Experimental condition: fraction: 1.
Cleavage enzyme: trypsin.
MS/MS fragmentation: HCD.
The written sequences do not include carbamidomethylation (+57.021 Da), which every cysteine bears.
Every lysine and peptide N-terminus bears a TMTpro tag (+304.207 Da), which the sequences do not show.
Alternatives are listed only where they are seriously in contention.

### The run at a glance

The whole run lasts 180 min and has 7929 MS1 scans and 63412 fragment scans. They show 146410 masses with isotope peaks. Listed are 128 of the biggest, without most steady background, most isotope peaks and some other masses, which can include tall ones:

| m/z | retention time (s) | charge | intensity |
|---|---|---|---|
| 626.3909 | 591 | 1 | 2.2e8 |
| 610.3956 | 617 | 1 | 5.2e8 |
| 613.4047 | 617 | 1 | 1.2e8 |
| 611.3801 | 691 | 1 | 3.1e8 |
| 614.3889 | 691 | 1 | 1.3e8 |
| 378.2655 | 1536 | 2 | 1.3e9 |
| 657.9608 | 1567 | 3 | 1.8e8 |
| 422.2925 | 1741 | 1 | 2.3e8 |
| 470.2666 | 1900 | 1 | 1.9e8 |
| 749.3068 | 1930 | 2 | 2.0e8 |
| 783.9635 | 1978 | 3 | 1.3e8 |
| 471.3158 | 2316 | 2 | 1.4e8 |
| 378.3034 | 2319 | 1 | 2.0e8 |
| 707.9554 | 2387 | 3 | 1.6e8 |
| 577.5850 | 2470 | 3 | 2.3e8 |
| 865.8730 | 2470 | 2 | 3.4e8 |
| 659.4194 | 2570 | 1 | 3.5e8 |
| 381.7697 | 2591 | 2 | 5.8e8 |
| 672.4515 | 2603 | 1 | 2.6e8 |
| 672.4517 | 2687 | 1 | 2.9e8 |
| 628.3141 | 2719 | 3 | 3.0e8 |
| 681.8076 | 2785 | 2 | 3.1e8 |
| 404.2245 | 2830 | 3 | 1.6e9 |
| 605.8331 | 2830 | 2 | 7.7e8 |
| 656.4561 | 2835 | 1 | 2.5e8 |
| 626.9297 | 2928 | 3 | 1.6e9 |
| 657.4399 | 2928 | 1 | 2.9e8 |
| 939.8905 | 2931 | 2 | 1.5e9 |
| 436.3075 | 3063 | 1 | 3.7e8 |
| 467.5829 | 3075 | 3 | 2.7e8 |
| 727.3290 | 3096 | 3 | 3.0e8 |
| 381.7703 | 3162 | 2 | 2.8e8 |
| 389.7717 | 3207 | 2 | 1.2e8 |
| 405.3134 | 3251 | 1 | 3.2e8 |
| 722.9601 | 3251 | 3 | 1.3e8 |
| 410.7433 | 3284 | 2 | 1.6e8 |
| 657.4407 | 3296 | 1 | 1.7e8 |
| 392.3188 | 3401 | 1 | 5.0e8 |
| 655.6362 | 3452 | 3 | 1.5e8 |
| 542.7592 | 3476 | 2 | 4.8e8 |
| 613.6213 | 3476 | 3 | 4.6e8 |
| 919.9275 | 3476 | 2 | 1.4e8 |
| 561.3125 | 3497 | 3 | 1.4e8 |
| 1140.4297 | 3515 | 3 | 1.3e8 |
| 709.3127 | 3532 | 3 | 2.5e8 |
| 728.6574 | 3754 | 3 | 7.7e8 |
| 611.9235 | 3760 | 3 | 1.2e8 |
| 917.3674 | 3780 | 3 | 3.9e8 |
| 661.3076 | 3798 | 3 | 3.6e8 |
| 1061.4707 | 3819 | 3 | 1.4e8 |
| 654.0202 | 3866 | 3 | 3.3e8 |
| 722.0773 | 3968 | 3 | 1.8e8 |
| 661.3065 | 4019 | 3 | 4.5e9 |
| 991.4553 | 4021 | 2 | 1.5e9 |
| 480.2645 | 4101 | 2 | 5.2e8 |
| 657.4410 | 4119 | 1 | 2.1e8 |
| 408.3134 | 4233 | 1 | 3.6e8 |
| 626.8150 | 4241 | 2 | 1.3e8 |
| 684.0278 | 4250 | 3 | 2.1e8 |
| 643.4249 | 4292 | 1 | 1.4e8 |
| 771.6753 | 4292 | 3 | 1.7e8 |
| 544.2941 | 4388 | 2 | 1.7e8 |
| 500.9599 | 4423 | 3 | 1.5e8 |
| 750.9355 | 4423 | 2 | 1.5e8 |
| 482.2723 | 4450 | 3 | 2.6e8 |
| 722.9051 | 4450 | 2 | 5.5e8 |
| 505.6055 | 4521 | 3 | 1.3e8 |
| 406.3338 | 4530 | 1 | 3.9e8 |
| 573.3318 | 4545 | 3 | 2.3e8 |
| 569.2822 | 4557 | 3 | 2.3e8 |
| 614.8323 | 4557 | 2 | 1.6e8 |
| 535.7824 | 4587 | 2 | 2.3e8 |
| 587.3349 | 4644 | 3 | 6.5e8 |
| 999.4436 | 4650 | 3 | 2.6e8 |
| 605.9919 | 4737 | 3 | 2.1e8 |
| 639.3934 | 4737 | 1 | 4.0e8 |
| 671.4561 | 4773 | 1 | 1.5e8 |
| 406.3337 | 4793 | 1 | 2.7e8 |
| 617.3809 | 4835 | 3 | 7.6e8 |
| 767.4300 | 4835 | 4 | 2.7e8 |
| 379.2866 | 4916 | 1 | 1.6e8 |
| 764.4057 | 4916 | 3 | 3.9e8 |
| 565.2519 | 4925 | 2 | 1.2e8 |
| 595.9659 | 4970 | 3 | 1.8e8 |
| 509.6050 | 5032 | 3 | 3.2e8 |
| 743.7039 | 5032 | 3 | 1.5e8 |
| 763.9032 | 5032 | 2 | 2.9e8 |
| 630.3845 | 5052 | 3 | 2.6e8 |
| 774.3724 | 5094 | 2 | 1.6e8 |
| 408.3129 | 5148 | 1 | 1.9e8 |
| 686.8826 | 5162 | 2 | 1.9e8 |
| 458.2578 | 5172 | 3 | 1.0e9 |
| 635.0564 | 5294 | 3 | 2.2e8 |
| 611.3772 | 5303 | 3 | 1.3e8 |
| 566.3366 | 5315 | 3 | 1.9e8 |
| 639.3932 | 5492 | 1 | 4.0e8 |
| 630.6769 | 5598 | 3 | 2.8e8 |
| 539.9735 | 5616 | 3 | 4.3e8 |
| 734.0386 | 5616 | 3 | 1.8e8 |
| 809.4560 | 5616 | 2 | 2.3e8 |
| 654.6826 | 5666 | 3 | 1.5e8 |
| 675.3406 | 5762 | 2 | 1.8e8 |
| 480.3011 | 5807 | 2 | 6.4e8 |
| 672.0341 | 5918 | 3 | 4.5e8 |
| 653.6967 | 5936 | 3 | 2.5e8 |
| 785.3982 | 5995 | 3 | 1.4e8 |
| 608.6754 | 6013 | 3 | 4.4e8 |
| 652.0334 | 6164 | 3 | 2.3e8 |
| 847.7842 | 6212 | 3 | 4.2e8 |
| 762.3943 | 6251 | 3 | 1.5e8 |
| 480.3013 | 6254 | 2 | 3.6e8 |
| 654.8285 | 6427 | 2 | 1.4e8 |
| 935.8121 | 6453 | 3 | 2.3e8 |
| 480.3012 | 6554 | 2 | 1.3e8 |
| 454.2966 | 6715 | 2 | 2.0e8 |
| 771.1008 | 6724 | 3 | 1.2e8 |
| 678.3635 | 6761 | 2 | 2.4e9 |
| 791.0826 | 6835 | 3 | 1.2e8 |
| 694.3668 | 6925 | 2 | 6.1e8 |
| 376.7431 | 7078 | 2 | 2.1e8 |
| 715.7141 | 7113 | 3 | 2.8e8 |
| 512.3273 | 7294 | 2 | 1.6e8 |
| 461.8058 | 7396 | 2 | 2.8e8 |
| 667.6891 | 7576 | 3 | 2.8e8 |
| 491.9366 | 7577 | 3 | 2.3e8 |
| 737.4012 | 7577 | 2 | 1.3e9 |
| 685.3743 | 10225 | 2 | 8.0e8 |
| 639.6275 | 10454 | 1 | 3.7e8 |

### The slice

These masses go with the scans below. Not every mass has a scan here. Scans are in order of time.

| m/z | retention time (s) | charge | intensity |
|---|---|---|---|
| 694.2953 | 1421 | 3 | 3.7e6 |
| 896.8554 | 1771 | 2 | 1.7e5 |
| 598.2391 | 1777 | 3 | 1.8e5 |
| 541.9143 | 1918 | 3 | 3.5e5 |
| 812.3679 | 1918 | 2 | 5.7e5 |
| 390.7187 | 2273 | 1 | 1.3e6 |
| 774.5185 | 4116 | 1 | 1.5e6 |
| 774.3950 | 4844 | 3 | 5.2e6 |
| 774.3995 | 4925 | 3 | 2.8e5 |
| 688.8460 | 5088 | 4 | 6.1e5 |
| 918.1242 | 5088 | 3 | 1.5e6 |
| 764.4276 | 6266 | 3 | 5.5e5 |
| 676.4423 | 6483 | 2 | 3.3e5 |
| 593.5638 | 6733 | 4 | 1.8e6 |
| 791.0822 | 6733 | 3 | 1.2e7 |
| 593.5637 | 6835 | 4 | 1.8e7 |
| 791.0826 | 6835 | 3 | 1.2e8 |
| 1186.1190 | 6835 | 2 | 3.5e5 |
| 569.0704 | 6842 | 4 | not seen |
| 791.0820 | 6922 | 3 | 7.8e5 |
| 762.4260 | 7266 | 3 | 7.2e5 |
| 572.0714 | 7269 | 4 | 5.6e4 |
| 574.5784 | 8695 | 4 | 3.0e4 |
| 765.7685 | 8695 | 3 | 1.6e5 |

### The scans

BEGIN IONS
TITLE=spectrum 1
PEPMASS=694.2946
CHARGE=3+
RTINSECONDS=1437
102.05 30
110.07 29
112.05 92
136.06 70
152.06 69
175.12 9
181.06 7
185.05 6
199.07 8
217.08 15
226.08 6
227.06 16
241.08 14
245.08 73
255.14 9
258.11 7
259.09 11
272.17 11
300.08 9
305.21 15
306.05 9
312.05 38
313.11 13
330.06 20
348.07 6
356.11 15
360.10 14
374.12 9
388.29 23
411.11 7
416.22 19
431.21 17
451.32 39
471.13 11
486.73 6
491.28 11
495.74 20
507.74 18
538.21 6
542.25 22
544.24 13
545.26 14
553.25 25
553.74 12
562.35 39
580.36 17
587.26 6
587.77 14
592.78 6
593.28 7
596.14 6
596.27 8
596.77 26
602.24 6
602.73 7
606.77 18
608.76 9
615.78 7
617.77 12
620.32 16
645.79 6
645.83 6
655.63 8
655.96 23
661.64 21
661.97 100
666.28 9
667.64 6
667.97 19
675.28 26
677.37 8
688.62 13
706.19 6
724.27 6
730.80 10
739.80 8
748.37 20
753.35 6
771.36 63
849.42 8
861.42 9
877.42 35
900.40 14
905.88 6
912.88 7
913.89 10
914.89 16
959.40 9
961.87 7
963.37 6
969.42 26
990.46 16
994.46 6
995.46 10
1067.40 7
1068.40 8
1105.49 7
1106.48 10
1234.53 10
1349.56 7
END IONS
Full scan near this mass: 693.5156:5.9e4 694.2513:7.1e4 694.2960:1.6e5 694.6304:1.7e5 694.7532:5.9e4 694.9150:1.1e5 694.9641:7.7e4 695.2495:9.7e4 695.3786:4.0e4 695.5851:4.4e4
Proposed sequence: GEEQEHS[Phospho]EPEEGSPR (99%)
Ions assigned: immonium E 102.05 | immonium H 110.07 | y1 175.12 | y2-NH3 255.14 | y2 272.17 | intact tag 305.21 | y4 416.22 | b2 491.28 | b6^2+ 507.74 | b7-H3PO4^2+ 542.25 | y5 545.26 | y10-H3PO4^2+ 553.74 | y10^2+ 602.73 | b8-H3PO4^2+ 606.77 | b3 620.32 | precursor-H3PO4^3+ 661.64 | precursor-NH3^3+ 688.62 | b4 748.37 | y7-H2O 753.35 | y7 771.36 | a5 849.42 | b5 877.42 | y8 900.40 | y9-H3PO4 969.42 | y9 1067.40 | y9 iso1 1068.40 | y10-H3PO4 1106.48

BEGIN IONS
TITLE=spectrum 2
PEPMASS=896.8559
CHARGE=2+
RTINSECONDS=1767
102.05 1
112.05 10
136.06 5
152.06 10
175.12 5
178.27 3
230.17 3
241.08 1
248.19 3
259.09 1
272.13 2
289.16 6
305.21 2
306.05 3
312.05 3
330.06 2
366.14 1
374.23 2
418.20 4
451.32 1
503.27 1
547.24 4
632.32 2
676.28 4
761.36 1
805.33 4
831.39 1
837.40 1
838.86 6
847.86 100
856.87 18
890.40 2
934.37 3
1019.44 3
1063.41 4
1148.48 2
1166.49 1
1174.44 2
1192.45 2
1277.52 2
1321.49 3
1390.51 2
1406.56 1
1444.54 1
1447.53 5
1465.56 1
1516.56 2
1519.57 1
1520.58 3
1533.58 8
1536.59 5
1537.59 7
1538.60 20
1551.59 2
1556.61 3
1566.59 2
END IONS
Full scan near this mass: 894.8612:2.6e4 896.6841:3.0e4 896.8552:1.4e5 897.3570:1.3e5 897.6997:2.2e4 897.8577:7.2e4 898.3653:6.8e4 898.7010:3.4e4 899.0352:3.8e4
Proposed sequence: S[Phospho]EEEEEEEENR (99%)
Ions assigned: immonium E 102.05 | y1 175.12 | int(EE-H2O) 241.08 | int(EE) 259.09 | y2-NH3 272.13 | y2 289.16 | intact tag 305.21 | y3 418.20 | b2-H3PO4 503.27 | y4 547.24 | b3-H3PO4 632.32 | y5 676.28 | b4-H3PO4 761.36 | y6 805.33 | precursor-H3PO4^2+ 847.86 | b5-H3PO4 890.40 | y7 934.37 | b6-H3PO4 1019.44 | y8 1063.41 | b7-H3PO4 1148.48 | y9-H2O 1174.44 | y9 1192.45 | b8-H3PO4 1277.52 | y10 1321.49 | b9-H3PO4 1406.56

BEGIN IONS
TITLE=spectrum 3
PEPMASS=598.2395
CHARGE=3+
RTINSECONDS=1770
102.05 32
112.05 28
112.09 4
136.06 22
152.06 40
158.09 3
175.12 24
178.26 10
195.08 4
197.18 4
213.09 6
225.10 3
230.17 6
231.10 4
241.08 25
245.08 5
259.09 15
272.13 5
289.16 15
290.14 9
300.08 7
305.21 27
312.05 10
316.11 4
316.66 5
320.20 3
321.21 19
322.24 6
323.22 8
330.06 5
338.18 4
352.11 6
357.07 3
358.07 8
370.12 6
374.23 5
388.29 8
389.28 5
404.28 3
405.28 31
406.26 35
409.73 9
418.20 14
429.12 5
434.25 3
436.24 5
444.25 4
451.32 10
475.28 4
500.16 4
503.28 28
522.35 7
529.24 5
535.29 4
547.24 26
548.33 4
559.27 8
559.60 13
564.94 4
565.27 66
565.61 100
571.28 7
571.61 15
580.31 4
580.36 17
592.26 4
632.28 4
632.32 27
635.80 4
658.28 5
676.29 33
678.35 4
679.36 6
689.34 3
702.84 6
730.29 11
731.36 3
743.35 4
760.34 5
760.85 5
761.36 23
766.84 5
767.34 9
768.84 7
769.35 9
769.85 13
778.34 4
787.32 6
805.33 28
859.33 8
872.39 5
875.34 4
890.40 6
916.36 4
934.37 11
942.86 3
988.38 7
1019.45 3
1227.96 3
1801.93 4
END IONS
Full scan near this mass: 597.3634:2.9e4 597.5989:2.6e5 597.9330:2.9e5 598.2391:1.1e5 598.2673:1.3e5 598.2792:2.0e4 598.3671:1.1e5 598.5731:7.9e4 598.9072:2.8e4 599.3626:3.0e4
The same neutral mass as scan 2, in a different charge state and at about the same time. Shared peaks include scan 2's y1, y2, y3, y4, y5, y6 and y7.
Proposed sequence: S[Phospho]EEEEEEEENR (99%)
Ions assigned: immonium E 102.05 | immonium R-NH3 112.09 | y1-NH3 158.09 | y1 175.12 | y2-NH3 272.13 | y2 289.16 | intact tag 305.21 | y3 418.20 | b2-H3PO4 503.28 | y4-H2O 529.24 | y4 547.24 | b3-H3PO4 632.32 | y5-H2O 658.28 | y5 676.29 | b3 730.29 | b4-H3PO4 761.36 | y6-H2O 787.32 | y6 805.33 | b4 859.33 | b5-H3PO4 890.40 | y7-H2O 916.36 | y7 934.37 | b5 988.38 | b6-H3PO4 1019.45

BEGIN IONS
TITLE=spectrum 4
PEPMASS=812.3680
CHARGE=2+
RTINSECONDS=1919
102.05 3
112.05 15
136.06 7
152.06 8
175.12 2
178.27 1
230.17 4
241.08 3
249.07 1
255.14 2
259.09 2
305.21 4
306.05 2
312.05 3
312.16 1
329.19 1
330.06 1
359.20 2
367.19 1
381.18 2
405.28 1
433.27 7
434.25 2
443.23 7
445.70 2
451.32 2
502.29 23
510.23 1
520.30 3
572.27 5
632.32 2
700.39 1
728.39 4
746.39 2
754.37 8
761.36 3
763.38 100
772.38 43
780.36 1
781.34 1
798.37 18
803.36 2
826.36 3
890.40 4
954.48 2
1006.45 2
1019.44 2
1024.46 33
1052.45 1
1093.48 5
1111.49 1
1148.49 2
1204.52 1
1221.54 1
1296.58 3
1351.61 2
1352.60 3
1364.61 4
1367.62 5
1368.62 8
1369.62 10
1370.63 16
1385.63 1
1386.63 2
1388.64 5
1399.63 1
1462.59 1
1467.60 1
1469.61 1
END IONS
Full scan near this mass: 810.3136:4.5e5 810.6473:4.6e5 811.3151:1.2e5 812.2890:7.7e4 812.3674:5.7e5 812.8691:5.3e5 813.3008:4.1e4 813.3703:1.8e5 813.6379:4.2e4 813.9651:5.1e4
Proposed sequence: QS[Phospho]PEPEEGGGPR (98%)
Ions assigned: immonium E 102.05 | y1 175.12 | int(EE-H2O) 241.08 | y2-NH3 255.14 | int(EE) 259.09 | intact tag 305.21 | y3-NH3 312.16 | y3 329.19 | a1 405.28 | b1 433.27 | y5 443.23 | b2-H3PO4 502.29 | y6 572.27 | b4-H3PO4 728.39 | precursor-H3PO4^2+ 763.38 | y8-H2O 780.36 | y8-NH3 781.34 | y8 798.37 | precursor-H2O^2+ 803.36 | b4 826.36 | b6-H3PO4 954.48 | y10-H2O 1006.45 | y10 1024.46 | b6 1052.45 | y11-H3PO4 1093.48

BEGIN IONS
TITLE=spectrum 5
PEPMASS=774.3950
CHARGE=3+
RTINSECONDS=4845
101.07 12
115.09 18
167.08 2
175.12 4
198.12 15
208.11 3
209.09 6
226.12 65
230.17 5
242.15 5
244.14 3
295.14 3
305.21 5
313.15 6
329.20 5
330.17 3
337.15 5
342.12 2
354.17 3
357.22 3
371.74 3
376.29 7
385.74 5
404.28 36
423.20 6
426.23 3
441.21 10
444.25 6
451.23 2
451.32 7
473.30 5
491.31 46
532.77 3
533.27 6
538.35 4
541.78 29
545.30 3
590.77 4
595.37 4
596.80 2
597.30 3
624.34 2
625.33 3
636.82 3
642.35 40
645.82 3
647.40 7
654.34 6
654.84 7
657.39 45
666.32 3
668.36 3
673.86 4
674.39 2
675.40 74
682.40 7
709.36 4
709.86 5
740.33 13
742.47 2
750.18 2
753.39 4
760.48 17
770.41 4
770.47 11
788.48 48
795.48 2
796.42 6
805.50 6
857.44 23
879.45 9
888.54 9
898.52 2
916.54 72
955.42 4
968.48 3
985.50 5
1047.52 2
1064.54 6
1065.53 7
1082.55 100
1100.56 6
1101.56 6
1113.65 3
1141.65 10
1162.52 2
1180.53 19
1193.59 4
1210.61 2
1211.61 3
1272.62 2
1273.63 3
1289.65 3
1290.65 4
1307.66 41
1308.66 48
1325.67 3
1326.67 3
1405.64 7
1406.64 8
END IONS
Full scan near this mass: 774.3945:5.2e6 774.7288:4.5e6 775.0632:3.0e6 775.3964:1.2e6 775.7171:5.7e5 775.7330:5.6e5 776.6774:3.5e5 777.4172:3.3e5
Proposed sequence: VSPSIQPQPQSQPTSLS[Phospho]R (98%)
Ions assigned: immonium Q 101.07 | y1 175.12 | int(QP-CO) 198.12 | int(QP) 226.12 | int(IQ) 242.15 | y2-H3PO4 244.14 | int(PQS-H2O) 295.14 | intact tag 305.21 | int(PQS) 313.15 | y2 342.12 | int(QPQ) 354.17 | y3-H3PO4 357.22 | a1 376.29 | b1 404.28 | int(PSIQ) 426.23 | int(QPQS) 441.21 | y4-H3PO4 444.25 | int(QPQP) 451.23 | b2-H2O 473.30 | b2 491.31 | y10-H3PO4^2+ 541.78 | y5-H3PO4 545.30 | y10^2+ 590.77 | y6-H3PO4 642.35 | a4 647.40 | y12-H3PO4^2+ 654.34 | y12-H3PO4^2+ iso1 654.84 | b4-H2O 657.39 | int(PQPQSQ) 666.32 | b4 675.40 | y6 740.33 | a5 760.48 | y7-H3PO4 770.41 | b5-H2O 770.47 | b5 788.48 | y8-H3PO4 857.44 | a6 888.54 | b6-H2O 898.52 | b6 916.54 | y8 955.42 | y9-H3PO4 985.50 | y10-H3PO4 1082.55 | a8 1113.65 | b8 1141.65 | y10-H2O 1162.52 | y10 1180.53 | y11-H3PO4 1210.61 | y11-H3PO4 iso1 1211.61 | y12-H3PO4 1307.66 | y12-H3PO4 iso1 1308.66 | y12 1405.64 | y12 iso1 1406.64

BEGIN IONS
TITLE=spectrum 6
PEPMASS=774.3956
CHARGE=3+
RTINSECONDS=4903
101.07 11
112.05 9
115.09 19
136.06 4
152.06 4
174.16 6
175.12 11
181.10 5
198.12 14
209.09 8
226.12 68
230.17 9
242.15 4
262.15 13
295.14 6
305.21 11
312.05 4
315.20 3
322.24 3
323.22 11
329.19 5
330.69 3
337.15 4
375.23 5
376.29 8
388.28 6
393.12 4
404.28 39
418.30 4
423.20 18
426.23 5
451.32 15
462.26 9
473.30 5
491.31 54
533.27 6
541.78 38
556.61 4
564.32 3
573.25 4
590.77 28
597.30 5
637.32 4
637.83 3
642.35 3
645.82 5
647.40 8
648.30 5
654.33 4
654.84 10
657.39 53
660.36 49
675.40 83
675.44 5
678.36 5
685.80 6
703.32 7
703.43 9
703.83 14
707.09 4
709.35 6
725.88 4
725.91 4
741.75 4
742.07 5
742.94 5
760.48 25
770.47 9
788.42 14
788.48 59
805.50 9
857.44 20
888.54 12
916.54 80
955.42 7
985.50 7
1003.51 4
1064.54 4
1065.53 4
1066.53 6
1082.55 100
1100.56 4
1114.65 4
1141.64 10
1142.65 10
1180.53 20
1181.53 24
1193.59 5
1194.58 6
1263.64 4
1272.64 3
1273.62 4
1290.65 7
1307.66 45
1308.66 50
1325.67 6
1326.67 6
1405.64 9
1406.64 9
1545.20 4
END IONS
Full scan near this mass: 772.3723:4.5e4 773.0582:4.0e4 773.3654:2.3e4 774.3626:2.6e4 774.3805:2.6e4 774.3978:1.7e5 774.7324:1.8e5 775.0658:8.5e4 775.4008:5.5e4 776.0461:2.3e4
The same precursor as scan 5. A modification may sit on another residue here, which would move the fragments between the two sites. The peaks in common include scan 5's b5, b6, b8, y1, y8, y10, y10^2+ and y12.
Proposed sequence: VSPSIQPQPQS[Phospho]QPTSLSR (99%)
Ions assigned: immonium Q 101.07 | y1 175.12 | int(QP-CO) 198.12 | int(QP) 226.12 | int(IQ) 242.15 | y2 262.15 | intact tag 305.21 | y6^2+ 330.69 | y3 375.23 | a1 376.29 | int(PQS[Phospho]) 393.12 | b1 404.28 | int(PSIQ) 426.23 | y4 462.26 | b2-H2O 473.30 | b2 491.31 | y10-H3PO4^2+ 541.78 | y10^2+ 590.77 | y6-H2O 642.35 | a4 647.40 | y12-H3PO4^2+ 654.33 | b4-H2O 657.39 | y6 660.36 | b4 675.40 | y12^2+ 703.32 | a5 760.48 | b5-H2O 770.47 | y7 788.42 | b5 788.48 | y8-H3PO4 857.44 | a6 888.54 | b6 916.54 | y8 955.42 | y9-H3PO4 985.50 | y10-H3PO4 1082.55 | b8 1141.64 | b8 iso1 1142.65 | y10 1180.53 | y10 iso1 1181.53 | y12-H3PO4 1307.66 | y12-H3PO4 iso1 1308.66 | y12 1405.64 | y12 iso1 1406.64

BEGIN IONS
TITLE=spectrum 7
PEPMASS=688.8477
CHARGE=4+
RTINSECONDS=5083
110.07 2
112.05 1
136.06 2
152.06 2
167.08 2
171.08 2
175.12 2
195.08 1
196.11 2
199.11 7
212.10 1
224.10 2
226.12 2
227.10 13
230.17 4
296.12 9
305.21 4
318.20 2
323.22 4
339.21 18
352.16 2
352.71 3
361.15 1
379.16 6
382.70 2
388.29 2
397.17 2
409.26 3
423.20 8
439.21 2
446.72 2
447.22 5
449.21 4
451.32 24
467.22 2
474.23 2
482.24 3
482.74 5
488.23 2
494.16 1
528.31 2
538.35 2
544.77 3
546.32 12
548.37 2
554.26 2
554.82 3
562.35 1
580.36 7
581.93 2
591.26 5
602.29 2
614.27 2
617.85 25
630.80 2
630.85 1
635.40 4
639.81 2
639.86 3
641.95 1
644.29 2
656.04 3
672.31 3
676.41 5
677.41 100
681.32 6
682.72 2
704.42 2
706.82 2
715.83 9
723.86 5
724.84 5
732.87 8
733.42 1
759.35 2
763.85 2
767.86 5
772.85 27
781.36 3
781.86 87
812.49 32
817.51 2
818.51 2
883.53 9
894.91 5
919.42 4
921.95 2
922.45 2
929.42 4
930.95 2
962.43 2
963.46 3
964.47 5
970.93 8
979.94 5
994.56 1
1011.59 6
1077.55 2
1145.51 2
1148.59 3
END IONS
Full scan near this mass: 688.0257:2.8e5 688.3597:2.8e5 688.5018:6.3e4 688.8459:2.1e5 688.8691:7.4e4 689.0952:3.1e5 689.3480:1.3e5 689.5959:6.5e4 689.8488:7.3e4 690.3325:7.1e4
Proposed sequence: ATS[Phospho]PPHLDGTSNPESTVPEK (90%); alternatively AT[Phospho]SPPHLDGTSNPESTVPEK (10%)
These differ only in where the modification sits.
Ions assigned for the first candidate: immonium H 110.07 | int(PE-CO) 199.11 | int(NP) 212.10 | int(PE) 227.10 | intact tag 305.21 | y3^2+ 339.21 | int(HLDG) 423.20 | y1 451.32 | b6^2+ 488.23 | b7^2+ 544.77 | b3-H3PO4 546.32 | y2-H2O 562.35 | y2 580.36 | b8^2+ 602.29 | b9^2+ 630.80 | b3 644.29 | b10-H2O^2+ 672.31 | y3 677.41 | b10^2+ 681.32 | b11-H2O^2+ 715.83 | b11^2+ 724.84 | b12-H3PO4^2+ 732.87 | b12-H2O^2+ 772.85 | b12^2+ 781.86 | b14^2+ 894.91 | b15-H2O^2+ 929.42 | b16-H2O^2+ 979.94

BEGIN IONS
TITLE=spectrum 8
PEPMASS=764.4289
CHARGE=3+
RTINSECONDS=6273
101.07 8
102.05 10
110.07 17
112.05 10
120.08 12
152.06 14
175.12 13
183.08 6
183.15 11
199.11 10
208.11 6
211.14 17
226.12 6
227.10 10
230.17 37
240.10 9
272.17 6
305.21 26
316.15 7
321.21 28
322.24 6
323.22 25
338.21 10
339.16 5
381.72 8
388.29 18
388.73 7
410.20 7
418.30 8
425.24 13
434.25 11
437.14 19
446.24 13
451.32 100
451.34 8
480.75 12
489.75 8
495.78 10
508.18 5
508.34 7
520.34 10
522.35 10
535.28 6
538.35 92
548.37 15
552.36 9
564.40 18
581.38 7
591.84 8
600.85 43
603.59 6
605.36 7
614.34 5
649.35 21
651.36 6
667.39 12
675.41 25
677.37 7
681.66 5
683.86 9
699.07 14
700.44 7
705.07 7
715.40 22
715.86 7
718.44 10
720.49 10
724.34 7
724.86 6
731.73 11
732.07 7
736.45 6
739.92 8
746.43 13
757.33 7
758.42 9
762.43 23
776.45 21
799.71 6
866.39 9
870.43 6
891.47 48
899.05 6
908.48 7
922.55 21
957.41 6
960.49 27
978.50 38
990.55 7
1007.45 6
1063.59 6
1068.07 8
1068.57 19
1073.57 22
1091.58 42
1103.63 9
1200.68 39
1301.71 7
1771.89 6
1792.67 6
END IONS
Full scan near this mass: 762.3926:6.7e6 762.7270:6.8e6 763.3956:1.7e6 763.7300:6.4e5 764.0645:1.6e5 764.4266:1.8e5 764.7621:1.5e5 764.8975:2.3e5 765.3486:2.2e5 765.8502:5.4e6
Proposed sequence: ETNLESLPLVDTHSK (99%)
Ions assigned: immonium E 102.05 | immonium H 110.07 | int(LP-CO) 183.15 | int(LP) 211.14 | intact tag 305.21 | int(VDT) 316.15 | y3^2+ 338.21 | y4^2+ 388.73 | int(PLVD) 425.24 | b1 434.25 | y5^2+ 446.24 | y1 451.32 | y6^2+ 495.78 | y2-H2O 520.34 | y2 538.35 | y8-H2O^2+ 591.84 | y8^2+ 600.85 | b3 649.35 | y3 675.41 | precursor-H2O^3+ 758.42 | b4 762.43 | y4 776.45 | b5 891.47 | b6-H2O 960.49 | b6 978.50 | y6 990.55 | a7 1063.59 | b7-H2O 1073.57 | b7 1091.58 | y7 1103.63 | y8 1200.68 | b9 1301.71

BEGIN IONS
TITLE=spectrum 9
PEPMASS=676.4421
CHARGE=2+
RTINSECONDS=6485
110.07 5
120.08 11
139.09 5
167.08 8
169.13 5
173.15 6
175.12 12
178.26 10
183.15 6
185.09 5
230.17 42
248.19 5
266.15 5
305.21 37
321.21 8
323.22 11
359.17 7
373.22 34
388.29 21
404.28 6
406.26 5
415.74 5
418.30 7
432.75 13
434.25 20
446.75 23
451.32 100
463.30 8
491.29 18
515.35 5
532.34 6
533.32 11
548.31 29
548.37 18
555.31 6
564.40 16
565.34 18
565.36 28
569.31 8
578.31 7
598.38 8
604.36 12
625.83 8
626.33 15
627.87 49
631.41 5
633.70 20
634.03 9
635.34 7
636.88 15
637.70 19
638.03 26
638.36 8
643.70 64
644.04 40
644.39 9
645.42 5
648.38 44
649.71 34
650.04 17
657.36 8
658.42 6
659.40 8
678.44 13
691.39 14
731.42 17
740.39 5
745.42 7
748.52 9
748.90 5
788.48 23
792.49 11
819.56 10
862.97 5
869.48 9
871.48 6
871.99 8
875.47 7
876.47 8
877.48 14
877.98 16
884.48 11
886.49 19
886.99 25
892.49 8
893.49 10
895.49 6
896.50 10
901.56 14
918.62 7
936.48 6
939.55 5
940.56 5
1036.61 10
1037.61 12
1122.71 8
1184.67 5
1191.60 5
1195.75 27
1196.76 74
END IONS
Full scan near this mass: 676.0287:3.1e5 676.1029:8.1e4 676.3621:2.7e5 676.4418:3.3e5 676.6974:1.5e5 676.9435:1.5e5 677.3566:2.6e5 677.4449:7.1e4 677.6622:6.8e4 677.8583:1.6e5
Proposed sequence: EVAALLK (80%)
Ions assigned: intact tag 305.21 | a1 406.26 | b1 434.25 | y1 451.32 | b2 533.32 | y2 564.40 | b3 604.36 | y4 748.52 | b5 788.48 | y5 819.56 | b6 901.56 | y6 918.62

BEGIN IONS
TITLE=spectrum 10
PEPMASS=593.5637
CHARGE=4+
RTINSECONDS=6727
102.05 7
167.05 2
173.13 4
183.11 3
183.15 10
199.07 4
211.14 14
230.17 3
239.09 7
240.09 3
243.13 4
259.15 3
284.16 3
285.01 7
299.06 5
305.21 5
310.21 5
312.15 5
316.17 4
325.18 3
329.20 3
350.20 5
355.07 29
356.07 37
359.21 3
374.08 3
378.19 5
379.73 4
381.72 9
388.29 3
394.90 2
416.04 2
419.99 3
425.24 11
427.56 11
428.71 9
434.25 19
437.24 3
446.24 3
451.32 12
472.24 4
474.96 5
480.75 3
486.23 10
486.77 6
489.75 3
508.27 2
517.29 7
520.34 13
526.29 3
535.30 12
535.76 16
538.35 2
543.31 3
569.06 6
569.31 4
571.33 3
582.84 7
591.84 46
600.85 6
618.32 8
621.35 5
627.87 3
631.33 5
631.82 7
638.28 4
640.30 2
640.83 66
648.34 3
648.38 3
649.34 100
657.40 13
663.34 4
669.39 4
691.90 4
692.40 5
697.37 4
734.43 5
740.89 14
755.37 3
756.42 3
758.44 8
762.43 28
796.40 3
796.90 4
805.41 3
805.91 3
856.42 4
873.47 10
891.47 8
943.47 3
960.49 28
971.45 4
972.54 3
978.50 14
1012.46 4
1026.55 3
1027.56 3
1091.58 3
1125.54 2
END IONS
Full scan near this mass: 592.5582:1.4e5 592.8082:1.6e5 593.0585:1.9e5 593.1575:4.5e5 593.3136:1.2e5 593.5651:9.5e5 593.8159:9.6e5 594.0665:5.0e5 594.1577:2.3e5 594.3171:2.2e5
Relative to scan 8, the neutral mass is about 79.96 Da heavier. Recurring here: that scan's b1, b3, b4, b5, b6, b7 and y1. Moved by the same mass, divided by the ion's charge: scan 8's y2 to 618.32, y3 to 755.37, y3^2+ to 378.19, y4 to 856.42, y4^2+ to 428.71.
Proposed sequence: ETNLESLPLVDTHS[Phospho]K (99%)
Ions assigned: immonium E 102.05 | int(LP-CO) 183.15 | int(LP) 211.14 | int(LE) 243.13 | intact tag 305.21 | int(PLV) 310.21 | y3-H3PO4^2+ 329.20 | y3^2+ 378.19 | y4-H3PO4^2+ 379.73 | int(PLVD) 425.24 | y8^3+ 427.56 | y4^2+ 428.71 | b1 434.25 | y5-H3PO4^2+ 437.24 | y1 451.32 | y5^2+ 486.23 | y6-H3PO4^2+ 486.77 | b2-H2O 517.29 | y2-H3PO4 520.34 | int(PLVDT) 526.29 | b2 535.30 | y6^2+ 535.76 | y7-H3PO4^2+ 543.31 | precursor-H3PO4^4+ 569.06 | precursor-H3PO4^4+ iso1 569.31 | y8-H3PO4^2+ 591.84 | y2 618.32 | a3 621.35 | b3-H2O 631.33 | y8-H2O^2+ 631.82 | y8^2+ 640.83 | y9-H3PO4^2+ 648.38 | b3 649.34 | y3-H3PO4 657.40 | int(PLVDTH) 663.34 | y10-H3PO4^2+ 691.90 | y10-H3PO4^2+ iso1 692.40 | y9^2+ 697.37 | a4 734.43 | y10^2+ 740.89 | y3 755.37 | y11-H3PO4^2+ 756.42 | y4-H3PO4 758.44 | b4 762.43 | y11-H2O^2+ 796.40 | y11-H2O^2+ iso1 796.90 | y11^2+ 805.41 | y11^2+ iso1 805.91 | y4 856.42 | b5 891.47 | b6-H2O 960.49 | y5 971.45 | y6-H3PO4 972.54 | b6 978.50 | b7 1091.58

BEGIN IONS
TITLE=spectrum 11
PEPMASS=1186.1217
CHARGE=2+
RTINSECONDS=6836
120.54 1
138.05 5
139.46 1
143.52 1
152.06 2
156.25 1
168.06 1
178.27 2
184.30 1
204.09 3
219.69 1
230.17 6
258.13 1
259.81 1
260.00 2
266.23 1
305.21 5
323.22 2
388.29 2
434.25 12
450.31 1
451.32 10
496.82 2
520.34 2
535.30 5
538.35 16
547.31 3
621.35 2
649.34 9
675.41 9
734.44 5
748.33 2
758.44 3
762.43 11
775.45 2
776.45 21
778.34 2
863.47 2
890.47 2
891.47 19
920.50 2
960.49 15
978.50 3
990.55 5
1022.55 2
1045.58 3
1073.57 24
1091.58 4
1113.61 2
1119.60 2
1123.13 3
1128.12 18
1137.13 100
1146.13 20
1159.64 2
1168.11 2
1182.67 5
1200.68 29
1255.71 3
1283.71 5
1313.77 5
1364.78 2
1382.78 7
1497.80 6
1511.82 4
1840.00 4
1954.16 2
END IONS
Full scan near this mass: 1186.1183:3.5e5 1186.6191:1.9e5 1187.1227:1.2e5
Same neutral mass as scan 10, at another charge, but 2 min later. A modification may sit on another residue here, which would move the fragments between the two sites. Recurring here: that scan's b1, b2, b3, b4, b5 and y1.
Proposed sequence: ETNLES[Phospho]LPLVDTHSK (99%)
Ions assigned: intact tag 305.21 | b1 434.25 | y1 451.32 | y2-H2O 520.34 | b2 535.30 | y2 538.35 | a3 621.35 | b3 649.34 | y3 675.41 | a4 734.44 | y4-H2O 758.44 | b4 762.43 | y4 776.45 | a5 863.47 | b5 891.47 | y14-H3PO4^2+ 920.50 | b6-H3PO4 960.49 | y6 990.55 | b7-H3PO4 1073.57 | precursor-H3PO4^2+ 1137.13 | y8-H2O 1182.67 | y8 1200.68 | b9-H3PO4 1283.71 | y9 1313.77 | b10-H3PO4 1382.78 | b11-H3PO4 1497.80 | y11-H3PO4 1511.82 | y14-H3PO4 1840.00

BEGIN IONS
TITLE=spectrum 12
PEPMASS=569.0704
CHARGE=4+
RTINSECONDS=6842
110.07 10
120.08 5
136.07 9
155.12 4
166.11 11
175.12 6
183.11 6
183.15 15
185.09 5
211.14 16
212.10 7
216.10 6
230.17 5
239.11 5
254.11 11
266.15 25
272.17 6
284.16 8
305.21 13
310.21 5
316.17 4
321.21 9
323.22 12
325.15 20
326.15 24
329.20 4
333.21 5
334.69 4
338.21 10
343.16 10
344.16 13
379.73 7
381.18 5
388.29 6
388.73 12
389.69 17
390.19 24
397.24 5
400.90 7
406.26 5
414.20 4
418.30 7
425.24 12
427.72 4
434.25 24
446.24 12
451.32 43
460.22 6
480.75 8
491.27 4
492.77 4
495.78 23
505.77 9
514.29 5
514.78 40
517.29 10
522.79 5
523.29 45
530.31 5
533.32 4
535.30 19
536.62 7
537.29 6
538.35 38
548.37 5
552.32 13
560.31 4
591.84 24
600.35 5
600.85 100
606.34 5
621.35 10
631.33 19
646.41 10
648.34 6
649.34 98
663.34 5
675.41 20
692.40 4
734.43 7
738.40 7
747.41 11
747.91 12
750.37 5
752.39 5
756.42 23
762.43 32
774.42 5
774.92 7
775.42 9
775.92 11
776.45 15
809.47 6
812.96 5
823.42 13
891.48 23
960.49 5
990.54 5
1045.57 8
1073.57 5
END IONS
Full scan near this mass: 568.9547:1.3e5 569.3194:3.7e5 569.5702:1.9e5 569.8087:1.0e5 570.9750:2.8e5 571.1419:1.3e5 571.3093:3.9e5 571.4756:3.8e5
Against scan 8, this peptide measures about 18.01 Da lighter. The peaks in common include scan 8's y3, y3^2+, y4, y4^2+, y5^2+, y6, y6^2+ and y8^2+. Shifted by that mass: that scan's b6 to 960.49, b7 to 1073.57.
Proposed sequence: ETNLES[Dehydrated]LPLVDTHSK (85%)
Ions assigned: immonium H 110.07 | int(S[Dehydrated]L-CO) 155.12 | int(S[Dehydrated]L) 183.11 | int(LP-CO) 183.15 | int(LP) 211.14 | int(TN) 216.10 | int(TH) 239.11 | intact tag 305.21 | int(PLV) 310.21 | y3-H2O^2+ 329.20 | y3^2+ 338.21 | y4-H2O^2+ 379.73 | y4^2+ 388.73 | y8^3+ 400.90 | a1 406.26 | int(LES[Dehydrated]L) 425.24 | b1 434.25 | y5^2+ 446.24 | y1 451.32 | y6^2+ 495.78 | b2-H2O 517.29 | b2 535.30 | y2 538.35 | y7^2+ 552.32 | y8-H2O^2+ 591.84 | y8^2+ 600.85 | a3 621.35 | b3-H2O 631.33 | b3 649.34 | int(PLVDTH) 663.34 | y3 675.41 | a4 734.43 | y11-H2O^2+ 747.41 | y11-H2O^2+ iso1 747.91 | y11^2+ 756.42 | b4 762.43 | y4 776.45 | y12^2+ 812.96 | b5 891.48 | b6 960.49 | y6 990.54 | a7 1045.57 | b7 1073.57

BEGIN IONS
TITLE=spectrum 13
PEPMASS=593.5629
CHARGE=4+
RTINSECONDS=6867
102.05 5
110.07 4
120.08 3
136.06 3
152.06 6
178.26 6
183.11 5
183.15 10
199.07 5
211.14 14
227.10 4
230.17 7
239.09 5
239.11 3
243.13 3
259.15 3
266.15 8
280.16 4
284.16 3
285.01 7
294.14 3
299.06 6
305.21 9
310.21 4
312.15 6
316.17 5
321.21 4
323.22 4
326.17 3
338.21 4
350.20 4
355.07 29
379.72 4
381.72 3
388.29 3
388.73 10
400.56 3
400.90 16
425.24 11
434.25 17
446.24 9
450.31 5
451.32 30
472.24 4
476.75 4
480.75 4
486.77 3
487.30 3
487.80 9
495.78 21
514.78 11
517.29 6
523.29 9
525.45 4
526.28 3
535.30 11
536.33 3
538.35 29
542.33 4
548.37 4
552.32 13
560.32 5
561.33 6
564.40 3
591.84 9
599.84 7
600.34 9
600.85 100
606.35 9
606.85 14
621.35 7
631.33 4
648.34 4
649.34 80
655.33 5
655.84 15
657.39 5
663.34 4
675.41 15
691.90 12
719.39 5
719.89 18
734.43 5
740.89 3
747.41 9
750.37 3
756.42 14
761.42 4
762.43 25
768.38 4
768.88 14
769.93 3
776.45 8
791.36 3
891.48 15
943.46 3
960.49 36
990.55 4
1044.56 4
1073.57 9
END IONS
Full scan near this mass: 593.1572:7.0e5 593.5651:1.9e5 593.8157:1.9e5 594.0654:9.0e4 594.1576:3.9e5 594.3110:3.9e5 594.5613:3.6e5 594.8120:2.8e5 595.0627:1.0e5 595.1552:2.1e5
Same precursor as scan 10, but 2 min later. A modification may sit on another residue here, which would move the fragments between the two sites. The peaks in common include that scan's b1, b2, b3, b4, b5, y1 and y10^2+.
Proposed sequence: ETNLES[Phospho]LPLVDTHSK (99%)
Ions assigned: immonium E 102.05 | immonium H 110.07 | int(LP-CO) 183.15 | int(LP) 211.14 | int(TH) 239.11 | int(LE) 243.13 | intact tag 305.21 | int(PLV) 310.21 | y3^2+ 338.21 | y4-H2O^2+ 379.72 | y4^2+ 388.73 | y8^3+ 400.90 | int(PLVD) 425.24 | b1 434.25 | y5^2+ 446.24 | y1 451.32 | y6-H2O^2+ 486.77 | y6^2+ 495.78 | b2-H2O 517.29 | int(PLVDT) 526.28 | b2 535.30 | y2 538.35 | y7^2+ 552.32 | y8-H2O^2+ 591.84 | y8^2+ 600.85 | a3 621.35 | b3-H2O 631.33 | b3 649.34 | y9^2+ 657.39 | int(PLVDTH) 663.34 | y3 675.41 | y10-H3PO4^2+ 691.90 | a4 734.43 | y10^2+ 740.89 | y11-H3PO4^2+ 756.42 | b4 762.43 | y4 776.45 | b5 891.48 | b6-H3PO4 960.49 | y6 990.55 | b7-H3PO4 1073.57

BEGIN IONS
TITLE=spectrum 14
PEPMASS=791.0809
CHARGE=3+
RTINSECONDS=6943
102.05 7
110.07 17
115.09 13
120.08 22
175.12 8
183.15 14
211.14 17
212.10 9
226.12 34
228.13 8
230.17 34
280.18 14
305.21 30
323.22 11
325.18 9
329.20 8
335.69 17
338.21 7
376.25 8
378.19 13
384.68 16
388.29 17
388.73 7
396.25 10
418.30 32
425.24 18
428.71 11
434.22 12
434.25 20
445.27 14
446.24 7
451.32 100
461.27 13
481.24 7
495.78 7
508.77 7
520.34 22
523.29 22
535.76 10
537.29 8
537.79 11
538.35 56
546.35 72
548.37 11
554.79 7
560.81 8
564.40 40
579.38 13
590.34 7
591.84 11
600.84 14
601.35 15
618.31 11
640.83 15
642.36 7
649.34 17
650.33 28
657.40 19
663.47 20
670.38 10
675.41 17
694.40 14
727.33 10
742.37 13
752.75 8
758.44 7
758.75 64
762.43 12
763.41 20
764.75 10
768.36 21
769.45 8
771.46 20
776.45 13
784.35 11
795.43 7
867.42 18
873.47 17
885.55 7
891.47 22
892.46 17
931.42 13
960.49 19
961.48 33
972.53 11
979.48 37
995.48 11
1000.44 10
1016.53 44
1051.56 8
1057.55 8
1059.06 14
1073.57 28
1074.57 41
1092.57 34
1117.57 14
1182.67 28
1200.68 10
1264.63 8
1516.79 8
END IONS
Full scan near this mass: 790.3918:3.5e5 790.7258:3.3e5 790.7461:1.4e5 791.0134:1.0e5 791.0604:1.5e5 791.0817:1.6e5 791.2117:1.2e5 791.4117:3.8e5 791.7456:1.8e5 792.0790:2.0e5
The same neutral mass as scan 13, in a different charge state. The peaks in common include scan 13's y2, y3, y3^2+, y4, y4^2+, y5^2+, y6^2+ and y8^2+.
Proposed sequence: ETNLES[Phospho]LPLVDTHSK (95%)
Ions assigned: immonium E 102.05 | immonium H 110.07 | intact tag 305.21 | y3-H2O^2+ 329.20 | y3^2+ 338.21 | y4^2+ 388.73 | int(PLVD) 425.24 | b1 434.25 | y5^2+ 446.24 | y1 451.32 | y6^2+ 495.78 | y2-H2O 520.34 | y2 538.35 | y8-H2O^2+ 591.84 | y8^2+ 600.84 | y8^2+ iso1 601.35 | b3 649.34 | y3-H2O 657.40 | y3 675.41 | y4-H2O 758.44 | b4 762.43 | y4 776.45 | b5 891.47 | b6-H3PO4 960.49 | y6-H2O 972.53 | b7-H3PO4 1073.57 | y8-H2O 1182.67 | y8 1200.68

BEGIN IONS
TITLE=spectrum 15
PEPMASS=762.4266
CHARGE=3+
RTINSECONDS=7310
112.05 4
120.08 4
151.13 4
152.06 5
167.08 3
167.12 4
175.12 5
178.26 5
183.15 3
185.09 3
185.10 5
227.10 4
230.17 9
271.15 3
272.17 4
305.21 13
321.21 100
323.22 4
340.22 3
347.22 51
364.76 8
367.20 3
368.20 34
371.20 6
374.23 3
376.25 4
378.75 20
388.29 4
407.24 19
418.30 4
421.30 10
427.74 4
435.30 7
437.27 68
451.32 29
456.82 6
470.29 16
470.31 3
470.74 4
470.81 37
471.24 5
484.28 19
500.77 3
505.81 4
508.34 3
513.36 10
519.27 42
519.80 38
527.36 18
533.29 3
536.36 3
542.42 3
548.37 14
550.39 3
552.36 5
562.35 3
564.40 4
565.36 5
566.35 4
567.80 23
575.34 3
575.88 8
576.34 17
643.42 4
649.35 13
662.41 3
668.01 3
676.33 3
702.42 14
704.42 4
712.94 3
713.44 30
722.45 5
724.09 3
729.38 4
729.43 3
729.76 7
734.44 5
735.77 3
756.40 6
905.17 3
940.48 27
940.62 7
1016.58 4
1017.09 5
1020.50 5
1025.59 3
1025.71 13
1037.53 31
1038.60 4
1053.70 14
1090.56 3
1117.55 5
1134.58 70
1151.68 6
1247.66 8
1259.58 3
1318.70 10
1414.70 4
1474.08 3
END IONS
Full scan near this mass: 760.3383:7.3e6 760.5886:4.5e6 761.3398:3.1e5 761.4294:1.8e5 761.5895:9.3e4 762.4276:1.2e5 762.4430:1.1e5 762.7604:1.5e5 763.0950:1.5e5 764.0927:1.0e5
Proposed sequence: RLS[Phospho]LLALPPPSPTTQGPR (95%)
Ions assigned: int(PS-H2O) 167.08 | y1 175.12 | int(PS) 185.09 | y2 272.17 | intact tag 305.21 | b3^2+ 371.20 | b4-H3PO4^2+ 378.75 | b4^2+ 427.74 | b5-H3PO4^2+ 435.30 | y9^2+ 470.74 | b6-H3PO4^2+ 470.81 | b5^2+ 484.28 | y10^2+ 519.27 | b6^2+ 519.80 | b7-H3PO4^2+ 527.36 | y11^2+ 567.80 | b8-H3PO4^2+ 575.88 | b7^2+ 576.34 | b3-H3PO4 643.42 | precursor-H3PO4^3+ 729.76 | y7 756.40 | y9 940.48 | b6-H3PO4 940.62 | y10-NH3 1020.50 | y10 1037.53 | b6 1038.60 | b7-H3PO4 1053.70 | y11-NH3 1117.55 | y11 1134.58 | b7 1151.68 | y12 1247.66 | y13 1318.70

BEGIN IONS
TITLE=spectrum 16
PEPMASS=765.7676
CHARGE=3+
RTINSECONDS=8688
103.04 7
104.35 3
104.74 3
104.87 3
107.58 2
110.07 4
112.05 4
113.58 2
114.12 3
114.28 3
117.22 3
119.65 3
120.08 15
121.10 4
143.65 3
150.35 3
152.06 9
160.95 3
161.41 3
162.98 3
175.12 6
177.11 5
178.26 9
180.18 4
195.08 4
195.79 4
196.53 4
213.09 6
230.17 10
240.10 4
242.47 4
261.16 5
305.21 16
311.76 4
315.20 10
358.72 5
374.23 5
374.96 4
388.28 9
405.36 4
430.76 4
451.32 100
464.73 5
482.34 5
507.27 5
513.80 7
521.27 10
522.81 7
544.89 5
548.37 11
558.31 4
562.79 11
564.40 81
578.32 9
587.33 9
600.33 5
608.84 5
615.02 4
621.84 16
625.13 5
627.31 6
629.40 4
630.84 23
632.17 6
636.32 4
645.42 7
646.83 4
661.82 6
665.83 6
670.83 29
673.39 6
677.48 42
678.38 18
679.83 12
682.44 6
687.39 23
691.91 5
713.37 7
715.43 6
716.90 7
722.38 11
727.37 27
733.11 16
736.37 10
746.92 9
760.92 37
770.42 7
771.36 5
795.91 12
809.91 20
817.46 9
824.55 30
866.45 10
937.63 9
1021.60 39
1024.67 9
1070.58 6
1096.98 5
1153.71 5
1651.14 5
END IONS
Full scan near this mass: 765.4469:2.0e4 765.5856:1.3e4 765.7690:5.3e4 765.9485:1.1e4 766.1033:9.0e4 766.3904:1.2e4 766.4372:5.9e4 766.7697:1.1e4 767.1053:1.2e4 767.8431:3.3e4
Proposed sequence: RVS[Phospho]SGGLTESLFILK (90%); alternatively RVSS[Phospho]GGLTESLFILK (5%)
These differ only in where the modification sits.
Ions assigned for the first candidate: immonium F 120.08 | int(LF) 261.16 | intact tag 305.21 | b3-H3PO4^2+ 315.20 | b4-H3PO4^2+ 358.72 | y1 451.32 | b6^2+ 464.73 | b7^2+ 521.27 | b8-H3PO4^2+ 522.81 | b8-H2O^2+ 562.79 | y2 564.40 | b9-H3PO4^2+ 587.33 | b9-H2O^2+ 627.31 | b3-H3PO4 629.40 | b10-H3PO4^2+ 630.84 | b9^2+ 636.32 | b10-H2O^2+ 670.83 | y3 677.48 | b10^2+ 679.83 | b11-H3PO4^2+ 687.39 | b11-H2O^2+ 727.37 | precursor-H3PO4^3+ 733.11 | b11^2+ 736.37 | b12-H3PO4^2+ 760.92 | b12^2+ 809.91 | b13-H3PO4^2+ 817.46 | y4 824.55 | b13^2+ 866.45 | y5 937.63 | y6 1024.67 | y7 1153.71

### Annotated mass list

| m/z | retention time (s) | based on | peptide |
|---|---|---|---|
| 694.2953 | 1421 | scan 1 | GEEQEHS[Phospho]EPEEGSPR |
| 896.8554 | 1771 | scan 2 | S[Phospho]EEEEEEEENR |
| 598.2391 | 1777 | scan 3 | S[Phospho]EEEEEEEENR |
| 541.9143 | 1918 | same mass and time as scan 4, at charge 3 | QS[Phospho]PEPEEGGGPR |
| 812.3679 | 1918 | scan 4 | QS[Phospho]PEPEEGGGPR |
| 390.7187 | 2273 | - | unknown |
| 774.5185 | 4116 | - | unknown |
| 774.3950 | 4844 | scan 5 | VSPSIQPQPQSQPTSLS[Phospho]R |
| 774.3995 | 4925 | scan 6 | VSPSIQPQPQS[Phospho]QPTSLSR |
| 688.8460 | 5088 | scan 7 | ATS[Phospho]PPHLDGTSNPESTVPEK (site uncertain) |
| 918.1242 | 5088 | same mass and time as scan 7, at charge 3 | ATS[Phospho]PPHLDGTSNPESTVPEK (site uncertain) |
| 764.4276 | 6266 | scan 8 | ETNLESLPLVDTHSK |
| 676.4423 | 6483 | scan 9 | EVAALLK (uncertain) |
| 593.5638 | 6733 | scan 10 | ETNLESLPLVDTHS[Phospho]K |
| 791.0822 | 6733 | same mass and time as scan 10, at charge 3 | ETNLESLPLVDTHS[Phospho]K |
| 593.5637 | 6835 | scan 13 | ETNLES[Phospho]LPLVDTHSK |
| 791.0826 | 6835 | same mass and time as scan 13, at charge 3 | ETNLES[Phospho]LPLVDTHSK |
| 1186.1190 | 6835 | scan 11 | ETNLES[Phospho]LPLVDTHSK |
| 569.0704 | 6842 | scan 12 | ETNLES[Dehydrated]LPLVDTHSK |
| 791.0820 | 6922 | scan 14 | ETNLES[Phospho]LPLVDTHSK |
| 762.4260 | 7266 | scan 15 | RLS[Phospho]LLALPPPSPTTQGPR |
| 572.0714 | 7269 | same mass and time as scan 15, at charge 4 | RLS[Phospho]LLALPPPSPTTQGPR |
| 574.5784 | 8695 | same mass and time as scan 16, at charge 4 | RVS[Phospho]SGGLTESLFILK (site uncertain) |
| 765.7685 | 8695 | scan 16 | RVS[Phospho]SGGLTESLFILK (site uncertain) |